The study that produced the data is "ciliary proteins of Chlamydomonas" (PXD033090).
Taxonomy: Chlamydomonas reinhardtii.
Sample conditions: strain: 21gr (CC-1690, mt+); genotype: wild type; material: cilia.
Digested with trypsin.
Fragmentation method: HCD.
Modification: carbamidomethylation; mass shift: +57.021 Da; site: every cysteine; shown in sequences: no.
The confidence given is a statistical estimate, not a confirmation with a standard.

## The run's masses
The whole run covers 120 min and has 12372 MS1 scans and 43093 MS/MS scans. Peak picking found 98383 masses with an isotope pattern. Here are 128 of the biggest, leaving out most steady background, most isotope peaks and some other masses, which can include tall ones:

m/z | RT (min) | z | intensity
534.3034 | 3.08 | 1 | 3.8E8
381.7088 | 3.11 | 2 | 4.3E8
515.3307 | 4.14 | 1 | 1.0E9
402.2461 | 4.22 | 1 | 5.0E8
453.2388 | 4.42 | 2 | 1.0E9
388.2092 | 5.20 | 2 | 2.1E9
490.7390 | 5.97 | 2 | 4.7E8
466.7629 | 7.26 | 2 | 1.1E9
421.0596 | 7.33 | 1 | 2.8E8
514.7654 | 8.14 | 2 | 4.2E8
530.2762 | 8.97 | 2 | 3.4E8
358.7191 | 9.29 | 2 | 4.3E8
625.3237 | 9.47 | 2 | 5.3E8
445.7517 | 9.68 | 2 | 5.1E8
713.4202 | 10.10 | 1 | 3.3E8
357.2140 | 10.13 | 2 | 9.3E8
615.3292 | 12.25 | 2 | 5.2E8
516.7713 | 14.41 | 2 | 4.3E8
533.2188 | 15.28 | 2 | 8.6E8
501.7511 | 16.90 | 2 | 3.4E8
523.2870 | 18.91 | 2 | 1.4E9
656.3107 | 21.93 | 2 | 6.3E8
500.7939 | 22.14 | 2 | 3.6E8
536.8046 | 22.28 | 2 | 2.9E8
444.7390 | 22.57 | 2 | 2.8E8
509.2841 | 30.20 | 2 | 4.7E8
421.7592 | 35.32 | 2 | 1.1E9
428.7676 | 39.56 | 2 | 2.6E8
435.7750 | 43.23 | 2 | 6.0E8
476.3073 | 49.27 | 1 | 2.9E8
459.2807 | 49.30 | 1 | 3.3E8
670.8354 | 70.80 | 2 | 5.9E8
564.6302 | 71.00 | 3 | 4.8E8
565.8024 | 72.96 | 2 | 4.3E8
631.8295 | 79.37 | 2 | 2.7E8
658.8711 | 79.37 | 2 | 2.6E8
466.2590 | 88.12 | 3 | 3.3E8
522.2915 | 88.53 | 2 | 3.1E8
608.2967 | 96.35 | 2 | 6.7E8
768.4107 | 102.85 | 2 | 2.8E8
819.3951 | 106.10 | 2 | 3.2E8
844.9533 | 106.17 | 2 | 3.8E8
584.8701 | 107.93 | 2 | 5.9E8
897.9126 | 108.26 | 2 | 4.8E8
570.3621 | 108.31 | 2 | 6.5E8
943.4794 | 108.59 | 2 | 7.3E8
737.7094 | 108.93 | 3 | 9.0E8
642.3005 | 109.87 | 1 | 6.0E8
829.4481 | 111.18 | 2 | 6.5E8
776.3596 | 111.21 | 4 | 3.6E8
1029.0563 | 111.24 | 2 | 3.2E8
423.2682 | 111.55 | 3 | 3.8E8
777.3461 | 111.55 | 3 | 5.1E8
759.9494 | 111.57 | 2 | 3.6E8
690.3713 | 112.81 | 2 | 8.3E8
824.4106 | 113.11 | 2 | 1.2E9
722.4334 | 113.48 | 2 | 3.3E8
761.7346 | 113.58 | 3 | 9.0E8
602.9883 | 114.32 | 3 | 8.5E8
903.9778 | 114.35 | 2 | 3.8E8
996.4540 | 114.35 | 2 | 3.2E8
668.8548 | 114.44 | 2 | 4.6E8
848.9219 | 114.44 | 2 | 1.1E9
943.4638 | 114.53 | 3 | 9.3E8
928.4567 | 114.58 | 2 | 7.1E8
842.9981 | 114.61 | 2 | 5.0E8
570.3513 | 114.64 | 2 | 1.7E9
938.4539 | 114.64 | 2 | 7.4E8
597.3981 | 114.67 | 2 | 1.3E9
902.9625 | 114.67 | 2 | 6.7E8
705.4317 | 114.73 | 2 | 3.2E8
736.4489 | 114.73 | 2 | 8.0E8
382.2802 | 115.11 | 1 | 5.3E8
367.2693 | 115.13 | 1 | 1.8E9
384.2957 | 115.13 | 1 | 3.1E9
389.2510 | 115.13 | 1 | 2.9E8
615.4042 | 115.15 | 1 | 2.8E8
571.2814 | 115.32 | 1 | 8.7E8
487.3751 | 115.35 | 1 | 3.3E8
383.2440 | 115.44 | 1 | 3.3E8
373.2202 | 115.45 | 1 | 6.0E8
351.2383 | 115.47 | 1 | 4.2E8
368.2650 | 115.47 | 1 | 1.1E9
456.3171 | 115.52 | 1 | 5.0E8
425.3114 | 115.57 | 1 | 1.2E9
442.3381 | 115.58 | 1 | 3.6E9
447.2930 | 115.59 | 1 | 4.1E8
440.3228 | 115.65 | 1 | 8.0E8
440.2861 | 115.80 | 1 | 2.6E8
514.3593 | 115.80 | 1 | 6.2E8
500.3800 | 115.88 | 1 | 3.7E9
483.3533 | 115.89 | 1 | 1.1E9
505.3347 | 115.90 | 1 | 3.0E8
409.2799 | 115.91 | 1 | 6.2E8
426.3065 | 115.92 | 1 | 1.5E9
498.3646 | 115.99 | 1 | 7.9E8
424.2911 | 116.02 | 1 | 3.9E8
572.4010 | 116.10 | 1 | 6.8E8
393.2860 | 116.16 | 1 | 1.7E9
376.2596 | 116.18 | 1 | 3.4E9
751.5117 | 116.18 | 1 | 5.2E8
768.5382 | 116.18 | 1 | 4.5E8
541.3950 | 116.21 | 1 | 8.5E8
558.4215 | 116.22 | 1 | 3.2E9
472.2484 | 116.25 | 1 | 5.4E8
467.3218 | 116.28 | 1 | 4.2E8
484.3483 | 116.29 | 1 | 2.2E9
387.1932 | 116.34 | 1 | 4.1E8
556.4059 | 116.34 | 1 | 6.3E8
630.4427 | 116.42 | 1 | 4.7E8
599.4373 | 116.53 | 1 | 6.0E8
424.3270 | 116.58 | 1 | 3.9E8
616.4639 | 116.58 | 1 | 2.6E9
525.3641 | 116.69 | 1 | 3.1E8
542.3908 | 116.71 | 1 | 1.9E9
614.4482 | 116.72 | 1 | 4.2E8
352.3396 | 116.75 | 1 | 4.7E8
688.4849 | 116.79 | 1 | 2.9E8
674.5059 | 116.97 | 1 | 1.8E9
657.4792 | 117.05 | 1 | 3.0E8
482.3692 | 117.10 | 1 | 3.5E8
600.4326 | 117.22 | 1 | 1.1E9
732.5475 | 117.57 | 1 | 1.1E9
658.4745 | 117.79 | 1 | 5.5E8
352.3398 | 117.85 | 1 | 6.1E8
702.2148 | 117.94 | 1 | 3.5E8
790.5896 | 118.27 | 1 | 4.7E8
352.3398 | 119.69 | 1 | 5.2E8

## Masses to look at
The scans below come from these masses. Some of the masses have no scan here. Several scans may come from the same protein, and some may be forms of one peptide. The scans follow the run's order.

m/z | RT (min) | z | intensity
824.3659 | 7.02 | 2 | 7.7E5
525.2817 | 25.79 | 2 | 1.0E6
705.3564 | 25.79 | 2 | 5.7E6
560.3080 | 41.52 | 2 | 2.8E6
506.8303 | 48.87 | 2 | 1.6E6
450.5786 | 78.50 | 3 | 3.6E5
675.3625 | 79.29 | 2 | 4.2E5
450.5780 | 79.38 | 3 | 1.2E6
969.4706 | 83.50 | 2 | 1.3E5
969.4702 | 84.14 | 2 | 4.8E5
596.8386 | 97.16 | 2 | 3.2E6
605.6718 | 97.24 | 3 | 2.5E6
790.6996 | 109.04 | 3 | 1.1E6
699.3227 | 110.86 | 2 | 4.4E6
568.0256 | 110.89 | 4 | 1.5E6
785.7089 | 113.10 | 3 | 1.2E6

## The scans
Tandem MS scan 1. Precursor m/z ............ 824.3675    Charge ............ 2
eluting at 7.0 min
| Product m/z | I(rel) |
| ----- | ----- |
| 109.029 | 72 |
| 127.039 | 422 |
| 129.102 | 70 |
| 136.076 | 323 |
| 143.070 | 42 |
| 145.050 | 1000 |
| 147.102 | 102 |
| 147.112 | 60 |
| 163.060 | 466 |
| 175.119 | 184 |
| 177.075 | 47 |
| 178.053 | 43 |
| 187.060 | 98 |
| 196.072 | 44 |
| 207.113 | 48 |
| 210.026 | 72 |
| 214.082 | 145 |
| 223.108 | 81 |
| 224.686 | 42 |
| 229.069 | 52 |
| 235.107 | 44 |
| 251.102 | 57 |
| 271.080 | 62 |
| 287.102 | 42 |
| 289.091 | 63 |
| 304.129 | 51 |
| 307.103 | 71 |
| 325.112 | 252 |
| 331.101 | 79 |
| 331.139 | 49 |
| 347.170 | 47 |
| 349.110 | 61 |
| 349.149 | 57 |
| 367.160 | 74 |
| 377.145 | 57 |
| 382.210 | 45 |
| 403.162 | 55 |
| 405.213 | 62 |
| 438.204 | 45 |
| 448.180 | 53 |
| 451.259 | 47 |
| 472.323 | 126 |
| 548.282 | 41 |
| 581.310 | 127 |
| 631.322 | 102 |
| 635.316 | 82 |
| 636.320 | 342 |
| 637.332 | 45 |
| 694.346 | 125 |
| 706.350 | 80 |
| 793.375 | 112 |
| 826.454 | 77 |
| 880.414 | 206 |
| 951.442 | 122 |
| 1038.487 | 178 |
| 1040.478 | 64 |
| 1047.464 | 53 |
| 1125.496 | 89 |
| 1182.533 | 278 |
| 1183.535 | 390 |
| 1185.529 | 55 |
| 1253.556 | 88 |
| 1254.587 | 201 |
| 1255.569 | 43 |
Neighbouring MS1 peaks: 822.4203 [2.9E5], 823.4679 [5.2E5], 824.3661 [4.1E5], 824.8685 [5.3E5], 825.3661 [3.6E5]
Peptide: GSSYAGSSASSASSASQR
Posterior probability: 0.99
Marked peaks: 1183.54: y13+ 13C, 136.08: imm Y, 1182.53: y13+, 880.41: y9+, 175.12: y1+, 1038.49: y11+, 214.08: b3-H2O+, 951.44: y10+, 793.38: y8+, 1125.50: y12+, 1253.56: y14+, 635.32: y6+, 706.35: y7+, 377.15: b4-H2O+, 448.18: b5-H2O+, 548.28: y5+

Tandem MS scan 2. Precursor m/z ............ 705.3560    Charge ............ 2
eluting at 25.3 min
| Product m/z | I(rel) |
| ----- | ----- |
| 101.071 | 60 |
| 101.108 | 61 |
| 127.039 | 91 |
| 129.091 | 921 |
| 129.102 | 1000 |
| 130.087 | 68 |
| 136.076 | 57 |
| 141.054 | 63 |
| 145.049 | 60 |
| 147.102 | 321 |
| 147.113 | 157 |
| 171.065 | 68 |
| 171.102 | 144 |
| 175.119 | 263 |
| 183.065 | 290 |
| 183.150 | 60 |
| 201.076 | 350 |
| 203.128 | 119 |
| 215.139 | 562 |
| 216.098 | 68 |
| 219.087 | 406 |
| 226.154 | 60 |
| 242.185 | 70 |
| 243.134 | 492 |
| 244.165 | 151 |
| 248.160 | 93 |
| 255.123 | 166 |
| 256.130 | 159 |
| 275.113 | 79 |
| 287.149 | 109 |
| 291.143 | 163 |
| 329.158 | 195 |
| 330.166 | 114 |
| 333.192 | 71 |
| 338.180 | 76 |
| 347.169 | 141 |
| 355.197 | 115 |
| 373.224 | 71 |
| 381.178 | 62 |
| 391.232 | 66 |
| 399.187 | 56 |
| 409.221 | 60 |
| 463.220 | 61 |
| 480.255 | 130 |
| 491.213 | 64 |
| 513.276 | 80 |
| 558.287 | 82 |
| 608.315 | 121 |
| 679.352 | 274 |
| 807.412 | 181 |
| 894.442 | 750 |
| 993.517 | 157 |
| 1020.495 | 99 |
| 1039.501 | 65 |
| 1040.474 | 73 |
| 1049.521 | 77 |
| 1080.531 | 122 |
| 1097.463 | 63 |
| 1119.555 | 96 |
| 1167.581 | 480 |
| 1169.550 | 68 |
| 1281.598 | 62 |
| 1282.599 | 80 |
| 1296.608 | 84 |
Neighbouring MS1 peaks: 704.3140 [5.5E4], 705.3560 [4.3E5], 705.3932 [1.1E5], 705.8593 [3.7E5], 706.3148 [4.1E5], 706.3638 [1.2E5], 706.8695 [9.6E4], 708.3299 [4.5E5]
Peptide: IESSVSQAQAAYR
Posterior probability: 0.99
Marked peaks: 894.44: y8+, 215.14: a2+, 243.13: b2+, 1167.58: y11+, 679.35: y6+, 175.12: y1+, 807.41: y7+, 993.52: y9+, 480.26: y4+, 1080.53: y10+, 608.32: y5+, 330.17: b3+, 1296.61: y12+, 338.18: y2+, 101.07: imm Q, 409.22: y3+, 136.08: imm Y, 399.19: b4-H2O+

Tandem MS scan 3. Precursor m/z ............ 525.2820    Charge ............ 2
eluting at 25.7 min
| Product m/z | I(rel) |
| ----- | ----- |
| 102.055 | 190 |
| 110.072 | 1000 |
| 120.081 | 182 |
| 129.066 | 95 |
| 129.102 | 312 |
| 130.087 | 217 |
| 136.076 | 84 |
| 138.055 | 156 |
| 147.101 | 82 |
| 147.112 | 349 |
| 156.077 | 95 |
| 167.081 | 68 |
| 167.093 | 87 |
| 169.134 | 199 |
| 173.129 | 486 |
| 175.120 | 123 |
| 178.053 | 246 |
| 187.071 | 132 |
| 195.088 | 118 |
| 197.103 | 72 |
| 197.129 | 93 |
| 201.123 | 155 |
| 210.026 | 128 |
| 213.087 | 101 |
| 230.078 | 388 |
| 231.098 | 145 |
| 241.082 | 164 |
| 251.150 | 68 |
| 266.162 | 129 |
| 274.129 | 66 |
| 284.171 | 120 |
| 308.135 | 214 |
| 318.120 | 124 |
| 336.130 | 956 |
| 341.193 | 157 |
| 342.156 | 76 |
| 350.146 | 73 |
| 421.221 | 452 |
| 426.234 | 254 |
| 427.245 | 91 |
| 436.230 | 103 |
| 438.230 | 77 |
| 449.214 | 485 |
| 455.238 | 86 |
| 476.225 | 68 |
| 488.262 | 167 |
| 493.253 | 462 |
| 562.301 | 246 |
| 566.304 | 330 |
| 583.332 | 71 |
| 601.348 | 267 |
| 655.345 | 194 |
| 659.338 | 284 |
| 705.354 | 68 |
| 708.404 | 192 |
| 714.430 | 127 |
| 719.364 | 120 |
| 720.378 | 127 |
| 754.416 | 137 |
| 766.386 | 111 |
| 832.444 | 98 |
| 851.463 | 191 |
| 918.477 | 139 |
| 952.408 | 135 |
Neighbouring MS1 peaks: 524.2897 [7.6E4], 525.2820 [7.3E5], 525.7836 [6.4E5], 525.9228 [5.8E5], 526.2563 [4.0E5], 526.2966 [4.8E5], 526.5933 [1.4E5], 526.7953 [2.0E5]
Peptide: (pyro)-QSHILFGHK
Posterior probability: 0.99
Marked peaks: 110.07: imm H, 336.13: b3+, 449.21: b4+, 421.22: a4+, 147.11: y1+, 129.10: y1-H2O+, 601.35: y5+, 562.30: b5+, 130.09: y1-NH3+, 308.14: a3+, 120.08: imm F, 488.26: y4+, 341.19: y3+, 266.16: y2-H2O+, 714.43: y6+, 318.12: b3-H2O+, 284.17: y2+, 766.39: b7+, 455.24: internal-LFGH, 342.16: internal-FGH
Probable co-eluting peptide: EEGEGRPTGGLGGGFR, charge 3, m/z 525.92; its peaks: 175.12: y1+, 436.23: y4+, 493.25: y5+, 720.38: y8+, 918.48: y10+

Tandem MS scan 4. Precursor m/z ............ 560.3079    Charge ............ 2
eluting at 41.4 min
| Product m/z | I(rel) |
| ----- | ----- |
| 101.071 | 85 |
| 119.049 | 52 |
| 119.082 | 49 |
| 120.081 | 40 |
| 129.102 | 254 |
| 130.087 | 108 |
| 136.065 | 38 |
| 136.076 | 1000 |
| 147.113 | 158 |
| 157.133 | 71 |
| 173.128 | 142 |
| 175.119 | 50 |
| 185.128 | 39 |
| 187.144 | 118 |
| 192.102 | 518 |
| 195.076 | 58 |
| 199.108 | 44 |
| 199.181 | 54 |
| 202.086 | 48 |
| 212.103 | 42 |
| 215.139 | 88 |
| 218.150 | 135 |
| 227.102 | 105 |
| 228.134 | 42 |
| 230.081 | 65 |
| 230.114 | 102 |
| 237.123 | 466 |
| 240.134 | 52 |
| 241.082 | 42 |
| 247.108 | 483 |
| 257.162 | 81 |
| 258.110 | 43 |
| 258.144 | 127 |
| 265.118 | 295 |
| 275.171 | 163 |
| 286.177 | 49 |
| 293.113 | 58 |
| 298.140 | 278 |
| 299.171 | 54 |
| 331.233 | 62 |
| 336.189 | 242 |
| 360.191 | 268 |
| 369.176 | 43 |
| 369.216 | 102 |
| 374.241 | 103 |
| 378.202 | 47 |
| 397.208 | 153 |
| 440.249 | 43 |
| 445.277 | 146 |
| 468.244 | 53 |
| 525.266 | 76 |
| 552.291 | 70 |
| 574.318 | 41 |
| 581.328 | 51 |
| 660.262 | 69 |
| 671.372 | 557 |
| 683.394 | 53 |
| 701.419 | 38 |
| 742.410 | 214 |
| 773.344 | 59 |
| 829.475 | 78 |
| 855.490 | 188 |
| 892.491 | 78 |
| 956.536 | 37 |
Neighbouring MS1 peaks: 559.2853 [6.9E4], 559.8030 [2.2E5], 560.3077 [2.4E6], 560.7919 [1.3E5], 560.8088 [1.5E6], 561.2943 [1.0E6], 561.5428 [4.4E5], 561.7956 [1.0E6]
Peptide: YTLAPEAVQK
Posterior probability: 0.99
Marked peaks: 136.08: imm Y, 671.37: y6+, 247.11: b2-H2O+, 237.12: a2+, 265.12: b2+, 298.14: internal-APE, 360.19: b3-H2O+, 129.10: y1-H2O+, 336.19: y6++, 742.41: y7+, 855.49: y8+, 275.17: y2+, 147.11: y1+, 397.21: internal-PEAV, 445.28: y4+, 258.14: y2-NH3+, 187.14: internal-TL-CO, 130.09: y1-NH3+, 227.10: internal-PE, 374.24: y3+, 215.14: internal-TL, 101.07: imm Q, 257.16: y2-H2O+, 525.27: internal-PEAVQ, 157.13: internal-LA-CO, 299.17: internal-AVQ, 286.18: internal-TLA, 378.20: b3+, 199.11: internal-PE-CO, 369.18: internal-APEA, 228.13: internal-VQ, 574.32: y5+, 185.13: internal-LA, 956.54: y9+

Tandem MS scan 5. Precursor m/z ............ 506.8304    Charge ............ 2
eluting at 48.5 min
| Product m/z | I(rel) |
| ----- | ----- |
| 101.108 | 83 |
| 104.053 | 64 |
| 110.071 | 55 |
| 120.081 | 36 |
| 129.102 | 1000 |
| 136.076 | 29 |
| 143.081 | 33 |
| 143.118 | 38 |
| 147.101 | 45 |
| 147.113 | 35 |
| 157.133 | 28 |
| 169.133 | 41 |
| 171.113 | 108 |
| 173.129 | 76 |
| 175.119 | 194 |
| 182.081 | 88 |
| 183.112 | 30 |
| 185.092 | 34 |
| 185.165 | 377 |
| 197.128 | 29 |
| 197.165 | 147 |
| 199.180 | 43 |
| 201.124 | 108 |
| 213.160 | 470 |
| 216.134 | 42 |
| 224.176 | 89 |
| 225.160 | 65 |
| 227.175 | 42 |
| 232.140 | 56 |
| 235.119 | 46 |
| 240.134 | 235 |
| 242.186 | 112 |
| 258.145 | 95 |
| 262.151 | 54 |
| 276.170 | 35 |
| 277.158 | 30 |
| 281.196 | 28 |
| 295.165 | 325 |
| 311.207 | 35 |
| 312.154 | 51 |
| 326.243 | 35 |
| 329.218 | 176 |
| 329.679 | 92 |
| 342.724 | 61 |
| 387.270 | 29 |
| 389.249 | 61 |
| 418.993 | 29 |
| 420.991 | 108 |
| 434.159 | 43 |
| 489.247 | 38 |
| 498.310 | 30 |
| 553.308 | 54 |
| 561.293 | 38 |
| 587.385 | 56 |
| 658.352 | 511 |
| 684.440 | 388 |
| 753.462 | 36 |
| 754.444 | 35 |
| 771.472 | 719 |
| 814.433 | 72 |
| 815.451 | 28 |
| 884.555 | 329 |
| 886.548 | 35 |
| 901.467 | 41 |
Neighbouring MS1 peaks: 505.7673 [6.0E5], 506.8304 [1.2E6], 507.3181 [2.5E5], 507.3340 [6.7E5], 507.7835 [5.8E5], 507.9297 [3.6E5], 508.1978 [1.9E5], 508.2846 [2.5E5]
Peptide: KLSPSLLVR
Posterior probability: 0.50
Alternatives: KLSPSLIVR (0.50)
Marked peaks (top candidate): 771.47: y7+, 684.44: y6+, 884.56: y8+, 175.12: y1+, 329.22: b3+, 242.19: b2+, 224.18: b2-H2O+, 101.11: a1+, 225.16: b2-NH3+, 342.72: y6++, 587.39: y5+, 753.46: y7-H2O+, 754.44: y7-NH3+, 311.21: b3-H2O+, 326.24: internal-LLV, 498.31: prec-NH3++, 387.27: y3+

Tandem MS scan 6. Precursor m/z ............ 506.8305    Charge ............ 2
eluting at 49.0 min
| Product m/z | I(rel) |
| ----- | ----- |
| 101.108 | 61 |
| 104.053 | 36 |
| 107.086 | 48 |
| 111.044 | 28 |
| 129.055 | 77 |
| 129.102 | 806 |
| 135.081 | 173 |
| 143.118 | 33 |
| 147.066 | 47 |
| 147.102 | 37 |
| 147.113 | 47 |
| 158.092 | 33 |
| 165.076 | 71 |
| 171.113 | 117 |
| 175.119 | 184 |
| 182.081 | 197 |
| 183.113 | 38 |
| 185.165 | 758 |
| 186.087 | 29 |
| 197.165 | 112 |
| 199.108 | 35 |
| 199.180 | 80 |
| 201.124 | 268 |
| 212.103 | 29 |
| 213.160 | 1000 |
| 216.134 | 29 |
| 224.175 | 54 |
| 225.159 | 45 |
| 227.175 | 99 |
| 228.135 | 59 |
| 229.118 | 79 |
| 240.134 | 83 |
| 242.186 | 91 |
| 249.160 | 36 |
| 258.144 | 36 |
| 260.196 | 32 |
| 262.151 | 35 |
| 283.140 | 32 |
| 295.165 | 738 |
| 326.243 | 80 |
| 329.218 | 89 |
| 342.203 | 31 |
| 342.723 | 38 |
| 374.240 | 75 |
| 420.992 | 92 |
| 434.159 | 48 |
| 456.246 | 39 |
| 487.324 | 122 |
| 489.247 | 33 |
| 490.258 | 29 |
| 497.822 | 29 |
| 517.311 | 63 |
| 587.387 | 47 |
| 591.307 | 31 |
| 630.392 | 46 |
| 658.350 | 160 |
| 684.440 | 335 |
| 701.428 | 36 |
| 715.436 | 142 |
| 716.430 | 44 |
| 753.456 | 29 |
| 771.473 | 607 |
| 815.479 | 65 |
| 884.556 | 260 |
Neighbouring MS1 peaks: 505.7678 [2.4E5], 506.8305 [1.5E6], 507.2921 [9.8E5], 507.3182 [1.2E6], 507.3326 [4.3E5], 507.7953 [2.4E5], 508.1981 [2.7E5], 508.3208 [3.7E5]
Peptide: KLSPSLLVR
Posterior probability: 0.50
Alternatives: KLSPSLIVR (0.50)
Marked peaks (top candidate): 771.47: y7+, 684.44: y6+, 884.56: y8+, 175.12: y1+, 242.19: b2+, 329.22: b3+, 326.24: internal-LLV, 101.11: a1+, 224.18: b2-H2O+, 587.39: y5+, 225.16: b2-NH3+, 342.72: y6++, 158.09: y1-NH3+, 753.46: y7-H2O+, 497.82: prec-H2O++

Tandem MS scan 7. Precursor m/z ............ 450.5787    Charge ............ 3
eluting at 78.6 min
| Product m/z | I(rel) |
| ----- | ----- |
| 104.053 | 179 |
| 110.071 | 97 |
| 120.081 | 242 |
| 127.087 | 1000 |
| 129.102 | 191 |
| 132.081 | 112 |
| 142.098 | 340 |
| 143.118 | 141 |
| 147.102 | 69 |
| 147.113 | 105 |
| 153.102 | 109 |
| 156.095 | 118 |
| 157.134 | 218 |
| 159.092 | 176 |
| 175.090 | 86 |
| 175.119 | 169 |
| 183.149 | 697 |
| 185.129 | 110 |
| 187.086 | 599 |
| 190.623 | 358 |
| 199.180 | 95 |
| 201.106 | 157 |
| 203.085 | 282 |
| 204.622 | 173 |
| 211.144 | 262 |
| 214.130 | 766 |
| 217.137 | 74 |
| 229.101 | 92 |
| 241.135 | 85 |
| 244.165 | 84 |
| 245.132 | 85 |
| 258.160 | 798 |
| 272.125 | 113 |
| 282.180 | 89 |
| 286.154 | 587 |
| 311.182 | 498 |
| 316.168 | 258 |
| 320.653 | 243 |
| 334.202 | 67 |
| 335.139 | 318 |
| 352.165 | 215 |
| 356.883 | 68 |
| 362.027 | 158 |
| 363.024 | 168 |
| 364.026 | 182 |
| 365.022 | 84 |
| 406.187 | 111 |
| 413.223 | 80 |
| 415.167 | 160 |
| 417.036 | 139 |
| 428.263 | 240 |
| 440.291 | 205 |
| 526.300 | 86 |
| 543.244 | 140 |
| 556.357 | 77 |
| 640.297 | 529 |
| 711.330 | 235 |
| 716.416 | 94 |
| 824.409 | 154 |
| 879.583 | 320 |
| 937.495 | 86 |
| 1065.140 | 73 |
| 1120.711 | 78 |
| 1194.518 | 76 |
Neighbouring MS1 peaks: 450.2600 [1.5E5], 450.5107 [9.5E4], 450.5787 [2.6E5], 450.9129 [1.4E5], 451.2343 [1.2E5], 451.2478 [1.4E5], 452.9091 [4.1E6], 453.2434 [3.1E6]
Peptide: PLAMLLAPHCAR
Posterior probability: 0.99
Marked peaks: 183.15: a2+, 640.30: y5+, 211.14: b2+, 316.17: internal-LAM, 320.65: y5++, 711.33: y6+, 104.05: imm M, 175.12: y1+, 824.41: y7+, 543.24: y4+, 272.13: y4++, 406.19: y3+, 110.07: imm H, 282.18: b3+, 937.50: y8+, 526.30: b5+, 413.22: b4+

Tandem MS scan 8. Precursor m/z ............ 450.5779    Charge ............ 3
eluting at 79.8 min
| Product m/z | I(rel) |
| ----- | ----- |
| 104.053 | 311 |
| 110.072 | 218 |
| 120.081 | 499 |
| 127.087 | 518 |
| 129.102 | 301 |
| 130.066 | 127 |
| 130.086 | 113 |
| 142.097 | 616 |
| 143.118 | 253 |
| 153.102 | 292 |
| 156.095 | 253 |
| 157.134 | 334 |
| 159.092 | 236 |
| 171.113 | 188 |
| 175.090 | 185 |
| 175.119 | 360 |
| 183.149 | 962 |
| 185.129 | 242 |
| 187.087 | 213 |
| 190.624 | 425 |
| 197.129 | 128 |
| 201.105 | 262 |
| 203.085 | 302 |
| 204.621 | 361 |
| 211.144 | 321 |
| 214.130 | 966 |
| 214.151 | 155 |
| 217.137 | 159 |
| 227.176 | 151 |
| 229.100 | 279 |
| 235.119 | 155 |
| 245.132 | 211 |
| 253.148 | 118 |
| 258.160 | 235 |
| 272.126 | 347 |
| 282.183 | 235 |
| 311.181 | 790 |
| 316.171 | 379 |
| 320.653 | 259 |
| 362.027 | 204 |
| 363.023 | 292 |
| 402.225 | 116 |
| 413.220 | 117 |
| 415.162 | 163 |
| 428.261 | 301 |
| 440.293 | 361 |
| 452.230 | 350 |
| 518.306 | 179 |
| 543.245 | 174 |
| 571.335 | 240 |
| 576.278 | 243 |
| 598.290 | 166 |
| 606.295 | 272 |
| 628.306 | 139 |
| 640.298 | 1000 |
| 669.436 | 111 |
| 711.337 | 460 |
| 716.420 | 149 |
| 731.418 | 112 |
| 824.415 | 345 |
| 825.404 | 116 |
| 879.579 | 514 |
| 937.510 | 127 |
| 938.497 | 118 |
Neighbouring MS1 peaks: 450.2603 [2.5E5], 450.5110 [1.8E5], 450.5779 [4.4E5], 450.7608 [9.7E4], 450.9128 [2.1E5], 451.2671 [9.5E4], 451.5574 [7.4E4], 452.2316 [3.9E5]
Same precursor as scan 7. The peaks in common include that scan's y1+, y4+, y4++, y5+, y5++, y6+, y7+ and y8+.
Peptide: PLAMLLAPHCAR
Posterior probability: 0.99
Marked peaks: 640.30: y5+, 183.15: a2+, 711.34: y6+, 316.17: internal-LAM, 175.12: y1+, 272.13: y4++, 824.42: y7+, 211.14: b2+, 104.05: imm M, 320.65: y5++, 282.18: b3+, 110.07: imm H, 543.25: y4+, 937.51: y8+, 413.22: b4+

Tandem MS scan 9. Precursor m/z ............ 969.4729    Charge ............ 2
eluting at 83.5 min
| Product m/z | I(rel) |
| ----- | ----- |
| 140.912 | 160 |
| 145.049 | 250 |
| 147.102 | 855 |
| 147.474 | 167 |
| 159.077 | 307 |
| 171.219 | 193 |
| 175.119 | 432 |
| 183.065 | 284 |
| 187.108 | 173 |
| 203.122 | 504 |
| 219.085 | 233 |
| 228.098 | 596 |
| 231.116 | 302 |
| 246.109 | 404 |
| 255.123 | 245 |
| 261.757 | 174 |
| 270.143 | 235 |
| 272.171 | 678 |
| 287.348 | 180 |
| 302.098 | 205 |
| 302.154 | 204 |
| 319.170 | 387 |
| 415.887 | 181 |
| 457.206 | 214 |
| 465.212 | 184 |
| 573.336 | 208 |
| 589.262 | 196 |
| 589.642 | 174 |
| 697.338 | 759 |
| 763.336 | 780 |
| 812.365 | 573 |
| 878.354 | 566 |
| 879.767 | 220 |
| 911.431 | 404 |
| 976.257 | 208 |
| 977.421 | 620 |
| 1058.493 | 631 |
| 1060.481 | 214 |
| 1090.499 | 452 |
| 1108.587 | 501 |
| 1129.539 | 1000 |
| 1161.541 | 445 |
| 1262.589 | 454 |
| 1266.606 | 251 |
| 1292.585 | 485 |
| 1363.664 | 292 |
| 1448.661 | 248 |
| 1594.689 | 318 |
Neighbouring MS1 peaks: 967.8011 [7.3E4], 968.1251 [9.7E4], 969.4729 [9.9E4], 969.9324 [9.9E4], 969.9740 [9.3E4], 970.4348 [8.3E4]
Peptide: MVASTSVTALVN(deam)GGQSDSGR
Posterior probability: 0.90
Marked peaks: 763.34: y8+, 977.42: y10+, 878.35: y9+, 203.12: a2+, 1262.59: y13+, 1090.50: y11+, 1161.54: y12+, 175.12: y1+, 319.17: y3+, 231.12: b2+, 1448.66: y15+, 302.15: b3+

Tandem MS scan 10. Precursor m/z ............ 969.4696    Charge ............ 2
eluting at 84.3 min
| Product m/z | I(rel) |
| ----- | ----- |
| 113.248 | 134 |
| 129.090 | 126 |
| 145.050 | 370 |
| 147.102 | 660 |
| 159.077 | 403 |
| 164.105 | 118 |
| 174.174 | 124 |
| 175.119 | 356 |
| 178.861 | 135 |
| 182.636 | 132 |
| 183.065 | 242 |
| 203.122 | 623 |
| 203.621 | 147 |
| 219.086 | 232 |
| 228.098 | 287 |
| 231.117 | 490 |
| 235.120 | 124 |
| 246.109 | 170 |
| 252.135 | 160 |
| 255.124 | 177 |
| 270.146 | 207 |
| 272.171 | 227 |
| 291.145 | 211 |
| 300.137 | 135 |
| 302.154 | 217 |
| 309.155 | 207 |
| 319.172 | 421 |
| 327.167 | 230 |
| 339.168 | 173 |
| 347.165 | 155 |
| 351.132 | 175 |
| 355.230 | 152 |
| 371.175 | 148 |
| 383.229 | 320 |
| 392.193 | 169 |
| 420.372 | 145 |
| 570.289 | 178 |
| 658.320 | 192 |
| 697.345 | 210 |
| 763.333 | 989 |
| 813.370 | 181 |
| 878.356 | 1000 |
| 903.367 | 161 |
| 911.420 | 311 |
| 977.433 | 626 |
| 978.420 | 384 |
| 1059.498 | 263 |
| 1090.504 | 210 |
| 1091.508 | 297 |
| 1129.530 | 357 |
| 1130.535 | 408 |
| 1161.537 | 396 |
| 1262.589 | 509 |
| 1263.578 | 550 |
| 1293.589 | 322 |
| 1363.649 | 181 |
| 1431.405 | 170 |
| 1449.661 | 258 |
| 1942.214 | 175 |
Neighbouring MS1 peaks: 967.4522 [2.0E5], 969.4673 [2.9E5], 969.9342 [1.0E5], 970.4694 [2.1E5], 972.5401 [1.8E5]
Same precursor as scan 9. The peaks in common include scan 9's y1+, y3+, y8+, y9+, y10+, y11+, y12+ and y13+.
Peptide: MVASTSVTALVN(deam)GGQSDSGR
Posterior probability: 0.99
Marked peaks: 878.36: y9+, 763.33: y8+, 977.43: y10+, 203.12: a2+, 1262.59: y13+, 231.12: b2+, 319.17: y3+, 1161.54: y12+, 175.12: y1+, 302.15: b3+, 1090.50: y11+, 658.32: b7-H2O+, 371.18: b4-H2O+

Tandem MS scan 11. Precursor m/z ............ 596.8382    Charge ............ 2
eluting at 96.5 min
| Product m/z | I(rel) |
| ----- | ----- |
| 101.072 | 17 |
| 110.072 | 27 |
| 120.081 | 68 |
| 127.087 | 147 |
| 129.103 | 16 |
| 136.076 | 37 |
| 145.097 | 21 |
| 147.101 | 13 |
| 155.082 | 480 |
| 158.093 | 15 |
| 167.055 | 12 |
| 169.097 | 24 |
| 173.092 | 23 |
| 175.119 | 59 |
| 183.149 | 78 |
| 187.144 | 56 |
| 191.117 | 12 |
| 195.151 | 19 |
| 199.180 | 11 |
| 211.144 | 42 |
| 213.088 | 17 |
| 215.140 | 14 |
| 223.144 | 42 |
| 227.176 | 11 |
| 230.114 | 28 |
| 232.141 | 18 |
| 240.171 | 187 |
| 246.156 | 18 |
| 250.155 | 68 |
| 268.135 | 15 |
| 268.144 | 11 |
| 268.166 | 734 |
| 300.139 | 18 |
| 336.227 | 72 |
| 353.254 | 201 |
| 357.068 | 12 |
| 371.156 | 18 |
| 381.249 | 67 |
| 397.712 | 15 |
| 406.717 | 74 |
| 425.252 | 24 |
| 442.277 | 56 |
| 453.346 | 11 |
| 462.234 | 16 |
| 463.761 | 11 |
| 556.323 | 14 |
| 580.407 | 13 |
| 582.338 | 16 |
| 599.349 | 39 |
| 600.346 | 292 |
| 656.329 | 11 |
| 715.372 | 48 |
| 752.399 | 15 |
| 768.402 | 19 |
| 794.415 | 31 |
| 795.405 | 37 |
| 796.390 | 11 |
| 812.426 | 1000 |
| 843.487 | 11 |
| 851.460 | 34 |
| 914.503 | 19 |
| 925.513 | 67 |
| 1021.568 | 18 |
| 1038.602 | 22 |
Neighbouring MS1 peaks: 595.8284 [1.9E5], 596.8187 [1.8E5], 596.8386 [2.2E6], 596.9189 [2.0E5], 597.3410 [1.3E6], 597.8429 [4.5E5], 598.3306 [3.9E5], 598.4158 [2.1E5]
Peptide: GPLLPDGTPLGR
Posterior probability: 0.99
Marked peaks: 812.43: y8+, 268.17: b3+, 155.08: b2+, 600.35: y6+, 353.25: a4+, 240.17: a3+, 127.09: a2+, 183.15: internal-PL-CO, 406.72: y8++, 250.16: b3-H2O+, 381.25: b4+, 925.51: y9+, 175.12: y1+, 442.28: y4+, 715.37: y7+, 211.14: internal-PL, 795.41: y8-NH3+, 794.42: y8-H2O+, 425.25: y4-NH3+, 1038.60: y10+, 232.14: y2+, 371.16: internal-PDGT, 1021.57: y10-NH3+, 213.09: internal-PD, 582.34: y6-H2O+, 397.71: y8-H2O++, 158.09: y1-NH3+, 227.18: internal-LL, 199.18: internal-LL-CO

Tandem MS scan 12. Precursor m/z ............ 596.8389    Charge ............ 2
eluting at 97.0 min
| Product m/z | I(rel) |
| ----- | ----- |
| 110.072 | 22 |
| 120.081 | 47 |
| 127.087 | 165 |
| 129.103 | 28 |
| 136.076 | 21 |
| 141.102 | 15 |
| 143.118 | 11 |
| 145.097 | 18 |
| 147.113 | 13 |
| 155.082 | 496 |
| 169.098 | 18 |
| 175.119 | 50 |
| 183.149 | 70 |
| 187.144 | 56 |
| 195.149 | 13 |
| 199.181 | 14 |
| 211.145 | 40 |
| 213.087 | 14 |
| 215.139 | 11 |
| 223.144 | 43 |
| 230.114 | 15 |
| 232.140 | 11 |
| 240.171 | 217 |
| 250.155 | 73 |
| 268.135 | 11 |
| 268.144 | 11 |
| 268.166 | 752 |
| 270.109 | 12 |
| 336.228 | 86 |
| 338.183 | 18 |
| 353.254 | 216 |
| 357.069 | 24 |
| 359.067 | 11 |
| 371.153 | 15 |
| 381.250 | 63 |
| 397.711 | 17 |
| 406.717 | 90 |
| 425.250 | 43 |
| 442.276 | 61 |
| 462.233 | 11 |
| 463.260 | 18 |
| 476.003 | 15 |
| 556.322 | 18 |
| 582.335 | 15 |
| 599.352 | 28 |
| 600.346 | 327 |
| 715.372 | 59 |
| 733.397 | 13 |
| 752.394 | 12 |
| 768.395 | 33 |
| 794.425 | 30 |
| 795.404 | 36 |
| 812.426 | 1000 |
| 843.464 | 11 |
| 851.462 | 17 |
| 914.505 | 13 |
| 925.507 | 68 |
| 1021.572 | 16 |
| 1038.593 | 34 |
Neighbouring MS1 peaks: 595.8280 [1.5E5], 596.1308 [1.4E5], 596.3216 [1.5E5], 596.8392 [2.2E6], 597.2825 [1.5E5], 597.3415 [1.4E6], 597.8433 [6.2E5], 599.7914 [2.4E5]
Same precursor as scan 11. Shared peaks include scan 11's y2+, y4+, y6+, y7+, y8+, y8++, y9+ and y10+.
Peptide: GPLLPDGTPLGR
Posterior probability: 0.99
Marked peaks: 812.43: y8+, 268.17: b3+, 155.08: b2+, 600.35: y6+, 240.17: a3+, 353.25: a4+, 127.09: a2+, 406.72: y8++, 250.16: b3-H2O+, 183.15: internal-PL-CO, 925.51: y9+, 381.25: b4+, 442.28: y4+, 715.37: y7+, 175.12: y1+, 425.25: y4-NH3+, 211.15: internal-PL, 795.40: y8-NH3+, 1038.59: y10+, 463.26: y9++, 397.71: y8-H2O++, 1021.57: y10-NH3+, 582.34: y6-H2O+, 371.15: internal-PDGT, 213.09: internal-PD, 270.11: internal-PDG, 232.14: y2+

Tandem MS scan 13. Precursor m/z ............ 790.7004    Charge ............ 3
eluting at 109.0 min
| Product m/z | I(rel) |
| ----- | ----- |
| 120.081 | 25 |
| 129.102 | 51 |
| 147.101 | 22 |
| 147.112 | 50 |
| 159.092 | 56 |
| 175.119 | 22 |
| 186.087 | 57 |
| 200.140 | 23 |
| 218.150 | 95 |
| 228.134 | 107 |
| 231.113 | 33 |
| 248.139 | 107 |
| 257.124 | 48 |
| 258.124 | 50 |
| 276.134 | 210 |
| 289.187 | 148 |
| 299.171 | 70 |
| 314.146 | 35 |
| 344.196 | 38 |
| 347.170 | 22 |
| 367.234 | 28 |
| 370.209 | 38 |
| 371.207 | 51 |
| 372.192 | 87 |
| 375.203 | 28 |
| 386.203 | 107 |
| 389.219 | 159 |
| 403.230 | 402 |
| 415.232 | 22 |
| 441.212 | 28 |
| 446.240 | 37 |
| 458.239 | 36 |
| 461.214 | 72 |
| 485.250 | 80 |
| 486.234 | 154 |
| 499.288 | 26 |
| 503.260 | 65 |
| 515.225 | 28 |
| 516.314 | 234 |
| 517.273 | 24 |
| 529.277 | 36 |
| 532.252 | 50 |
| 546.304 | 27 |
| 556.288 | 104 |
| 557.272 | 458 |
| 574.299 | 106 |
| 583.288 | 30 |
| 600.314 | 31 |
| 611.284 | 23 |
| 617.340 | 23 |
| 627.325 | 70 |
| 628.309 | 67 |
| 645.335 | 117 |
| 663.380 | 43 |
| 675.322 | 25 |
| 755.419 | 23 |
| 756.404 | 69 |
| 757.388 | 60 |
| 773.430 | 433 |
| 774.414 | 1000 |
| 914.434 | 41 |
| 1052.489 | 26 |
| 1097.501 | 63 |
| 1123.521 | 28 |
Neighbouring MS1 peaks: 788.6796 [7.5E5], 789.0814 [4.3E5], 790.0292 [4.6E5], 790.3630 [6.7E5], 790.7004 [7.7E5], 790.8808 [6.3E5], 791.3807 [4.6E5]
Peptide: no peptide assigned

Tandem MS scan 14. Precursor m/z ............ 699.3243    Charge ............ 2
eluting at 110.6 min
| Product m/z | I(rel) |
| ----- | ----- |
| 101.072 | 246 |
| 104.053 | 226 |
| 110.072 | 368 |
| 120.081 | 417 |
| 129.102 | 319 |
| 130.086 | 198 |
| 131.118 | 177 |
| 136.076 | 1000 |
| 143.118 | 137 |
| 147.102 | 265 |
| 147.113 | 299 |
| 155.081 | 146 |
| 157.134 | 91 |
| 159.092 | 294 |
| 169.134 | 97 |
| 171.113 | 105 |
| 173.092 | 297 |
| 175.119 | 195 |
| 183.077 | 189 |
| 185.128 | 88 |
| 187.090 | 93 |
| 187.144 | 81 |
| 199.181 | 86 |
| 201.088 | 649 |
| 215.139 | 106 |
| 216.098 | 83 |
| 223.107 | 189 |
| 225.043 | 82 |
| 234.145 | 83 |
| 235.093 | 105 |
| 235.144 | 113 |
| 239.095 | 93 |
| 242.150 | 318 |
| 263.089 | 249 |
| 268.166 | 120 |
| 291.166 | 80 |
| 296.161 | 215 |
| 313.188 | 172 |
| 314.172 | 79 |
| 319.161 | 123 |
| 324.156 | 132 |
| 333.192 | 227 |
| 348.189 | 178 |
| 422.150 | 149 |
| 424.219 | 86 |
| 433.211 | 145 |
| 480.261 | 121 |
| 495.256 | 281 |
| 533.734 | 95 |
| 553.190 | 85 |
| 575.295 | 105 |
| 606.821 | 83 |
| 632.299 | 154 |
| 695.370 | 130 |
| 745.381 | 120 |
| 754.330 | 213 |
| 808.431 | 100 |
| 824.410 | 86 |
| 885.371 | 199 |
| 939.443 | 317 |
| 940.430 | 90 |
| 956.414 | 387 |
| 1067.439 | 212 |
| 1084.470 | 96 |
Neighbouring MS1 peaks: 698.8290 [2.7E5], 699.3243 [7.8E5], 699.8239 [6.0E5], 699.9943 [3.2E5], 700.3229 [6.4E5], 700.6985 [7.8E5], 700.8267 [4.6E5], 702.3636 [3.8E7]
Peptide: EALQAMCNFWK
Posterior probability: 0.99
Marked peaks: 201.09: b2+, 120.08: imm F, 956.41: y7+, 129.10: y1-H2O+, 147.11: y1+, 173.09: a2+, 159.09: imm W, 495.26: b5-H2O+, 101.07: imm Q, 333.19: y2+, 104.05: imm M, 296.16: b3-H2O+, 754.33: y5+, 1067.44: y8-NH3+, 885.37: y6+, 130.09: y1-NH3+, 183.08: b2-H2O+, 313.19: internal-ALQ, 422.15: internal-CNF, 480.26: y3+, 1084.47: y8+, 424.22: b4-H2O+, 553.19: internal-MCNF, 314.17: b3+

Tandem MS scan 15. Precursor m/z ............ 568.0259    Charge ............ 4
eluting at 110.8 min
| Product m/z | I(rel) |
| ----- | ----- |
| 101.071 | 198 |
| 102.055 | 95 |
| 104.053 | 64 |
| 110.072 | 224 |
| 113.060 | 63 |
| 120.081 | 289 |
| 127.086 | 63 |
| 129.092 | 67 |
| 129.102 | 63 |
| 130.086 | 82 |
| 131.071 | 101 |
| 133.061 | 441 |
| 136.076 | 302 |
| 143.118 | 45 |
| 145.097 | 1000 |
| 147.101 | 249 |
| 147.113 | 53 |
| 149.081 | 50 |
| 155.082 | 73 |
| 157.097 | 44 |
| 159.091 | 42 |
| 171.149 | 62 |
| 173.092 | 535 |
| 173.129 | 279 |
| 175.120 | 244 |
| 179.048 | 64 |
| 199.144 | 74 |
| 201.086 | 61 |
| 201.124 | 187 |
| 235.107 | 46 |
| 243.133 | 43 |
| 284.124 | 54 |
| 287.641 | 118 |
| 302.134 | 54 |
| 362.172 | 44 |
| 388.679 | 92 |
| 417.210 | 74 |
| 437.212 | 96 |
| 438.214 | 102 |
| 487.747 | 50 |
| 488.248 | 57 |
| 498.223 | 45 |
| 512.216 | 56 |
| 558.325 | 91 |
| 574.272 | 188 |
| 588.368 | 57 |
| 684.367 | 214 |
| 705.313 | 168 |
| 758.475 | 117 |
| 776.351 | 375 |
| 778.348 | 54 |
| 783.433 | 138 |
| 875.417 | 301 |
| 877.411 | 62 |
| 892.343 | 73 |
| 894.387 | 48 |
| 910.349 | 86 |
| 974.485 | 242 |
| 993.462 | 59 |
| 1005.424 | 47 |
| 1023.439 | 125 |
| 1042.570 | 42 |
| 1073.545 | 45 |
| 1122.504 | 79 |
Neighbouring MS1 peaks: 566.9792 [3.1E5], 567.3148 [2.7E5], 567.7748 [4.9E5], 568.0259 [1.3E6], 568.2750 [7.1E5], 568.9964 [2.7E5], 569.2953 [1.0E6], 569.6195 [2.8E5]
Peptide: TAEATSHDGPDLVVVAMHFDR isolated at M+1
Posterior probability: 0.99
Marked peaks: 145.10: a2+, 173.09: b2+, 776.35: y6+, 875.42: y7+, 120.08: imm F, 175.12: y1+, 974.49: y8+, 110.07: imm H, 574.27: y4+, 705.31: y5+, 287.64: y4++, 438.21: y7++, 437.21: y3+, 102.06: imm E, 388.68: y6++, 199.14: internal-VV, 155.08: b2-H2O+, 104.05: imm M, 171.15: internal-VV-CO, 201.09: internal-AE, 488.25: y8++ 13C, 284.12: b3-H2O+, 302.13: b3+, 487.75: y8++, 1073.55: y9+

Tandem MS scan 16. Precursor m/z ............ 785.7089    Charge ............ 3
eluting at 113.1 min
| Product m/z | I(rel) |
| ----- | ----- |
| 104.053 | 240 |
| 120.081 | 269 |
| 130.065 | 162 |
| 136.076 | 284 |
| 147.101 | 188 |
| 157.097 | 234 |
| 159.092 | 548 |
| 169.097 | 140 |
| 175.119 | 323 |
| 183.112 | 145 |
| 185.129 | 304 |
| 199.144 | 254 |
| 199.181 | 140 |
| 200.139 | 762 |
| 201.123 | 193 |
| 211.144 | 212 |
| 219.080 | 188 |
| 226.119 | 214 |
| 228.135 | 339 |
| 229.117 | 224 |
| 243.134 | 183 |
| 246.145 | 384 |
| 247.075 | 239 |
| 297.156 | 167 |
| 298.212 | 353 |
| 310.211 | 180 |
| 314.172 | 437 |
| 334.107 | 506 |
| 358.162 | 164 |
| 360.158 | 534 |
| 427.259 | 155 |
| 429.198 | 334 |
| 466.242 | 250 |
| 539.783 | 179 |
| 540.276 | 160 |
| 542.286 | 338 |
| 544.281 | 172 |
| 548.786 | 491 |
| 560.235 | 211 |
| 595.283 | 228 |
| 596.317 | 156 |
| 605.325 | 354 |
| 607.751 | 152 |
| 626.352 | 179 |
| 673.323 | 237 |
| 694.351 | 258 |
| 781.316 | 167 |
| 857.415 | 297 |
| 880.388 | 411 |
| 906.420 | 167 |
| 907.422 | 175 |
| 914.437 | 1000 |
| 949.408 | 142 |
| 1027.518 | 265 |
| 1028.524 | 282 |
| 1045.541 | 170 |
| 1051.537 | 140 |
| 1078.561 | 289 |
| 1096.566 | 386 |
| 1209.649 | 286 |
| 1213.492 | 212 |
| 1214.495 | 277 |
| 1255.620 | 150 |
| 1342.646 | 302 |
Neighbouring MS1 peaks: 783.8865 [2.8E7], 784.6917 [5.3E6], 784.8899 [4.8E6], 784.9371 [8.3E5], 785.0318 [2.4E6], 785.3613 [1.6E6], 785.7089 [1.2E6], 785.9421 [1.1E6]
Peptide: AAGSHANDGVSMDLLGYVEYQR isolated at M+2
Posterior probability: 0.90
Marked peaks: 914.44: y7+, 360.16: internal-MDL, 334.11: internal-SMD, 880.39: b10+, 175.12: y1+, 857.42: y6+, 136.08: imm Y, 1028.52: y8+ 13C, 1214.50: b13+ 13C, 1027.52: y8+, 694.35: y5+, 466.24: y3+, 104.05: imm M, 595.28: y4+, 1213.49: b13+, 781.32: b9+, 1255.62: y10+, 949.41: b11-H2O+

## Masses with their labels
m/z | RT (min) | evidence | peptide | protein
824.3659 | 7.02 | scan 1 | GSSYAGSSASSASSASQR | TmcB/TmcC TPR repeats domain-containing protein (A0A2K3E4X2)
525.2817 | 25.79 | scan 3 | (pyro)-QSHILFGHK | TmcB/TmcC TPR repeats domain-containing protein (A0A2K3E4X2)
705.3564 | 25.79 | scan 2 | IESSVSQAQAAYR | TmcB/TmcC TPR repeats domain-containing protein (A0A2K3E4X2)
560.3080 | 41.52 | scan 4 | YTLAPEAVQK | TmcB/TmcC TPR repeats domain-containing protein (A0A2K3E4X2)
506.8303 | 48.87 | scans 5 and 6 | KLSPSLLVR (I or L uncertain) | TmcB/TmcC TPR repeats domain-containing protein (A0A2K3E4X2)
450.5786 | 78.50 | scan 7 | PLAMLLAPHCAR | TmcB/TmcC TPR repeats domain-containing protein (A0A2K3E4X2)
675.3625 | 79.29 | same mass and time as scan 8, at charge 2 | PLAMLLAPHCAR | TmcB/TmcC TPR repeats domain-containing protein (A0A2K3E4X2)
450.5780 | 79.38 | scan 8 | PLAMLLAPHCAR | TmcB/TmcC TPR repeats domain-containing protein (A0A2K3E4X2)
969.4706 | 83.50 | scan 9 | MVASTSVTALVN(deam)GGQSDSGR | TmcB/TmcC TPR repeats domain-containing protein (A0A2K3E4X2)
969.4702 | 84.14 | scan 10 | MVASTSVTALVN(deam)GGQSDSGR | TmcB/TmcC TPR repeats domain-containing protein (A0A2K3E4X2)
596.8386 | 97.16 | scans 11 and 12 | GPLLPDGTPLGR | TmcB/TmcC TPR repeats domain-containing protein (A0A2K3E4X2)
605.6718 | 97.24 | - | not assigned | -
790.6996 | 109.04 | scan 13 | not assigned | -
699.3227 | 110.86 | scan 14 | EALQAMCNFWK | TmcB/TmcC TPR repeats domain-containing protein (A0A2K3E4X2)
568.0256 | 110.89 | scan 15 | TAEATSHDGPDLVVVAMHFDR isolated at M+1 | TmcB/TmcC TPR repeats domain-containing protein (A0A2K3E4X2)
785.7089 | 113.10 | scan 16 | AAGSHANDGVSMDLLGYVEYQR isolated at M+2 | TmcB/TmcC TPR repeats domain-containing protein (A0A2K3E4X2)

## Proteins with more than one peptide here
- Scans 1, 2, 3, 4, 5, 6, 7, 8, 9, 10, 11, 12, 14, 15 and 16: 11 peptides of TmcB/TmcC TPR repeats domain-containing protein (CHLRE_01g003950v5, A0A2K3E4X2). These scans cover residues 8-25, 414-423, 468-476, 490-511, 522-532, 551-563, 613-624, 647-655, 663-674 and 683-723 of its 2513 residues.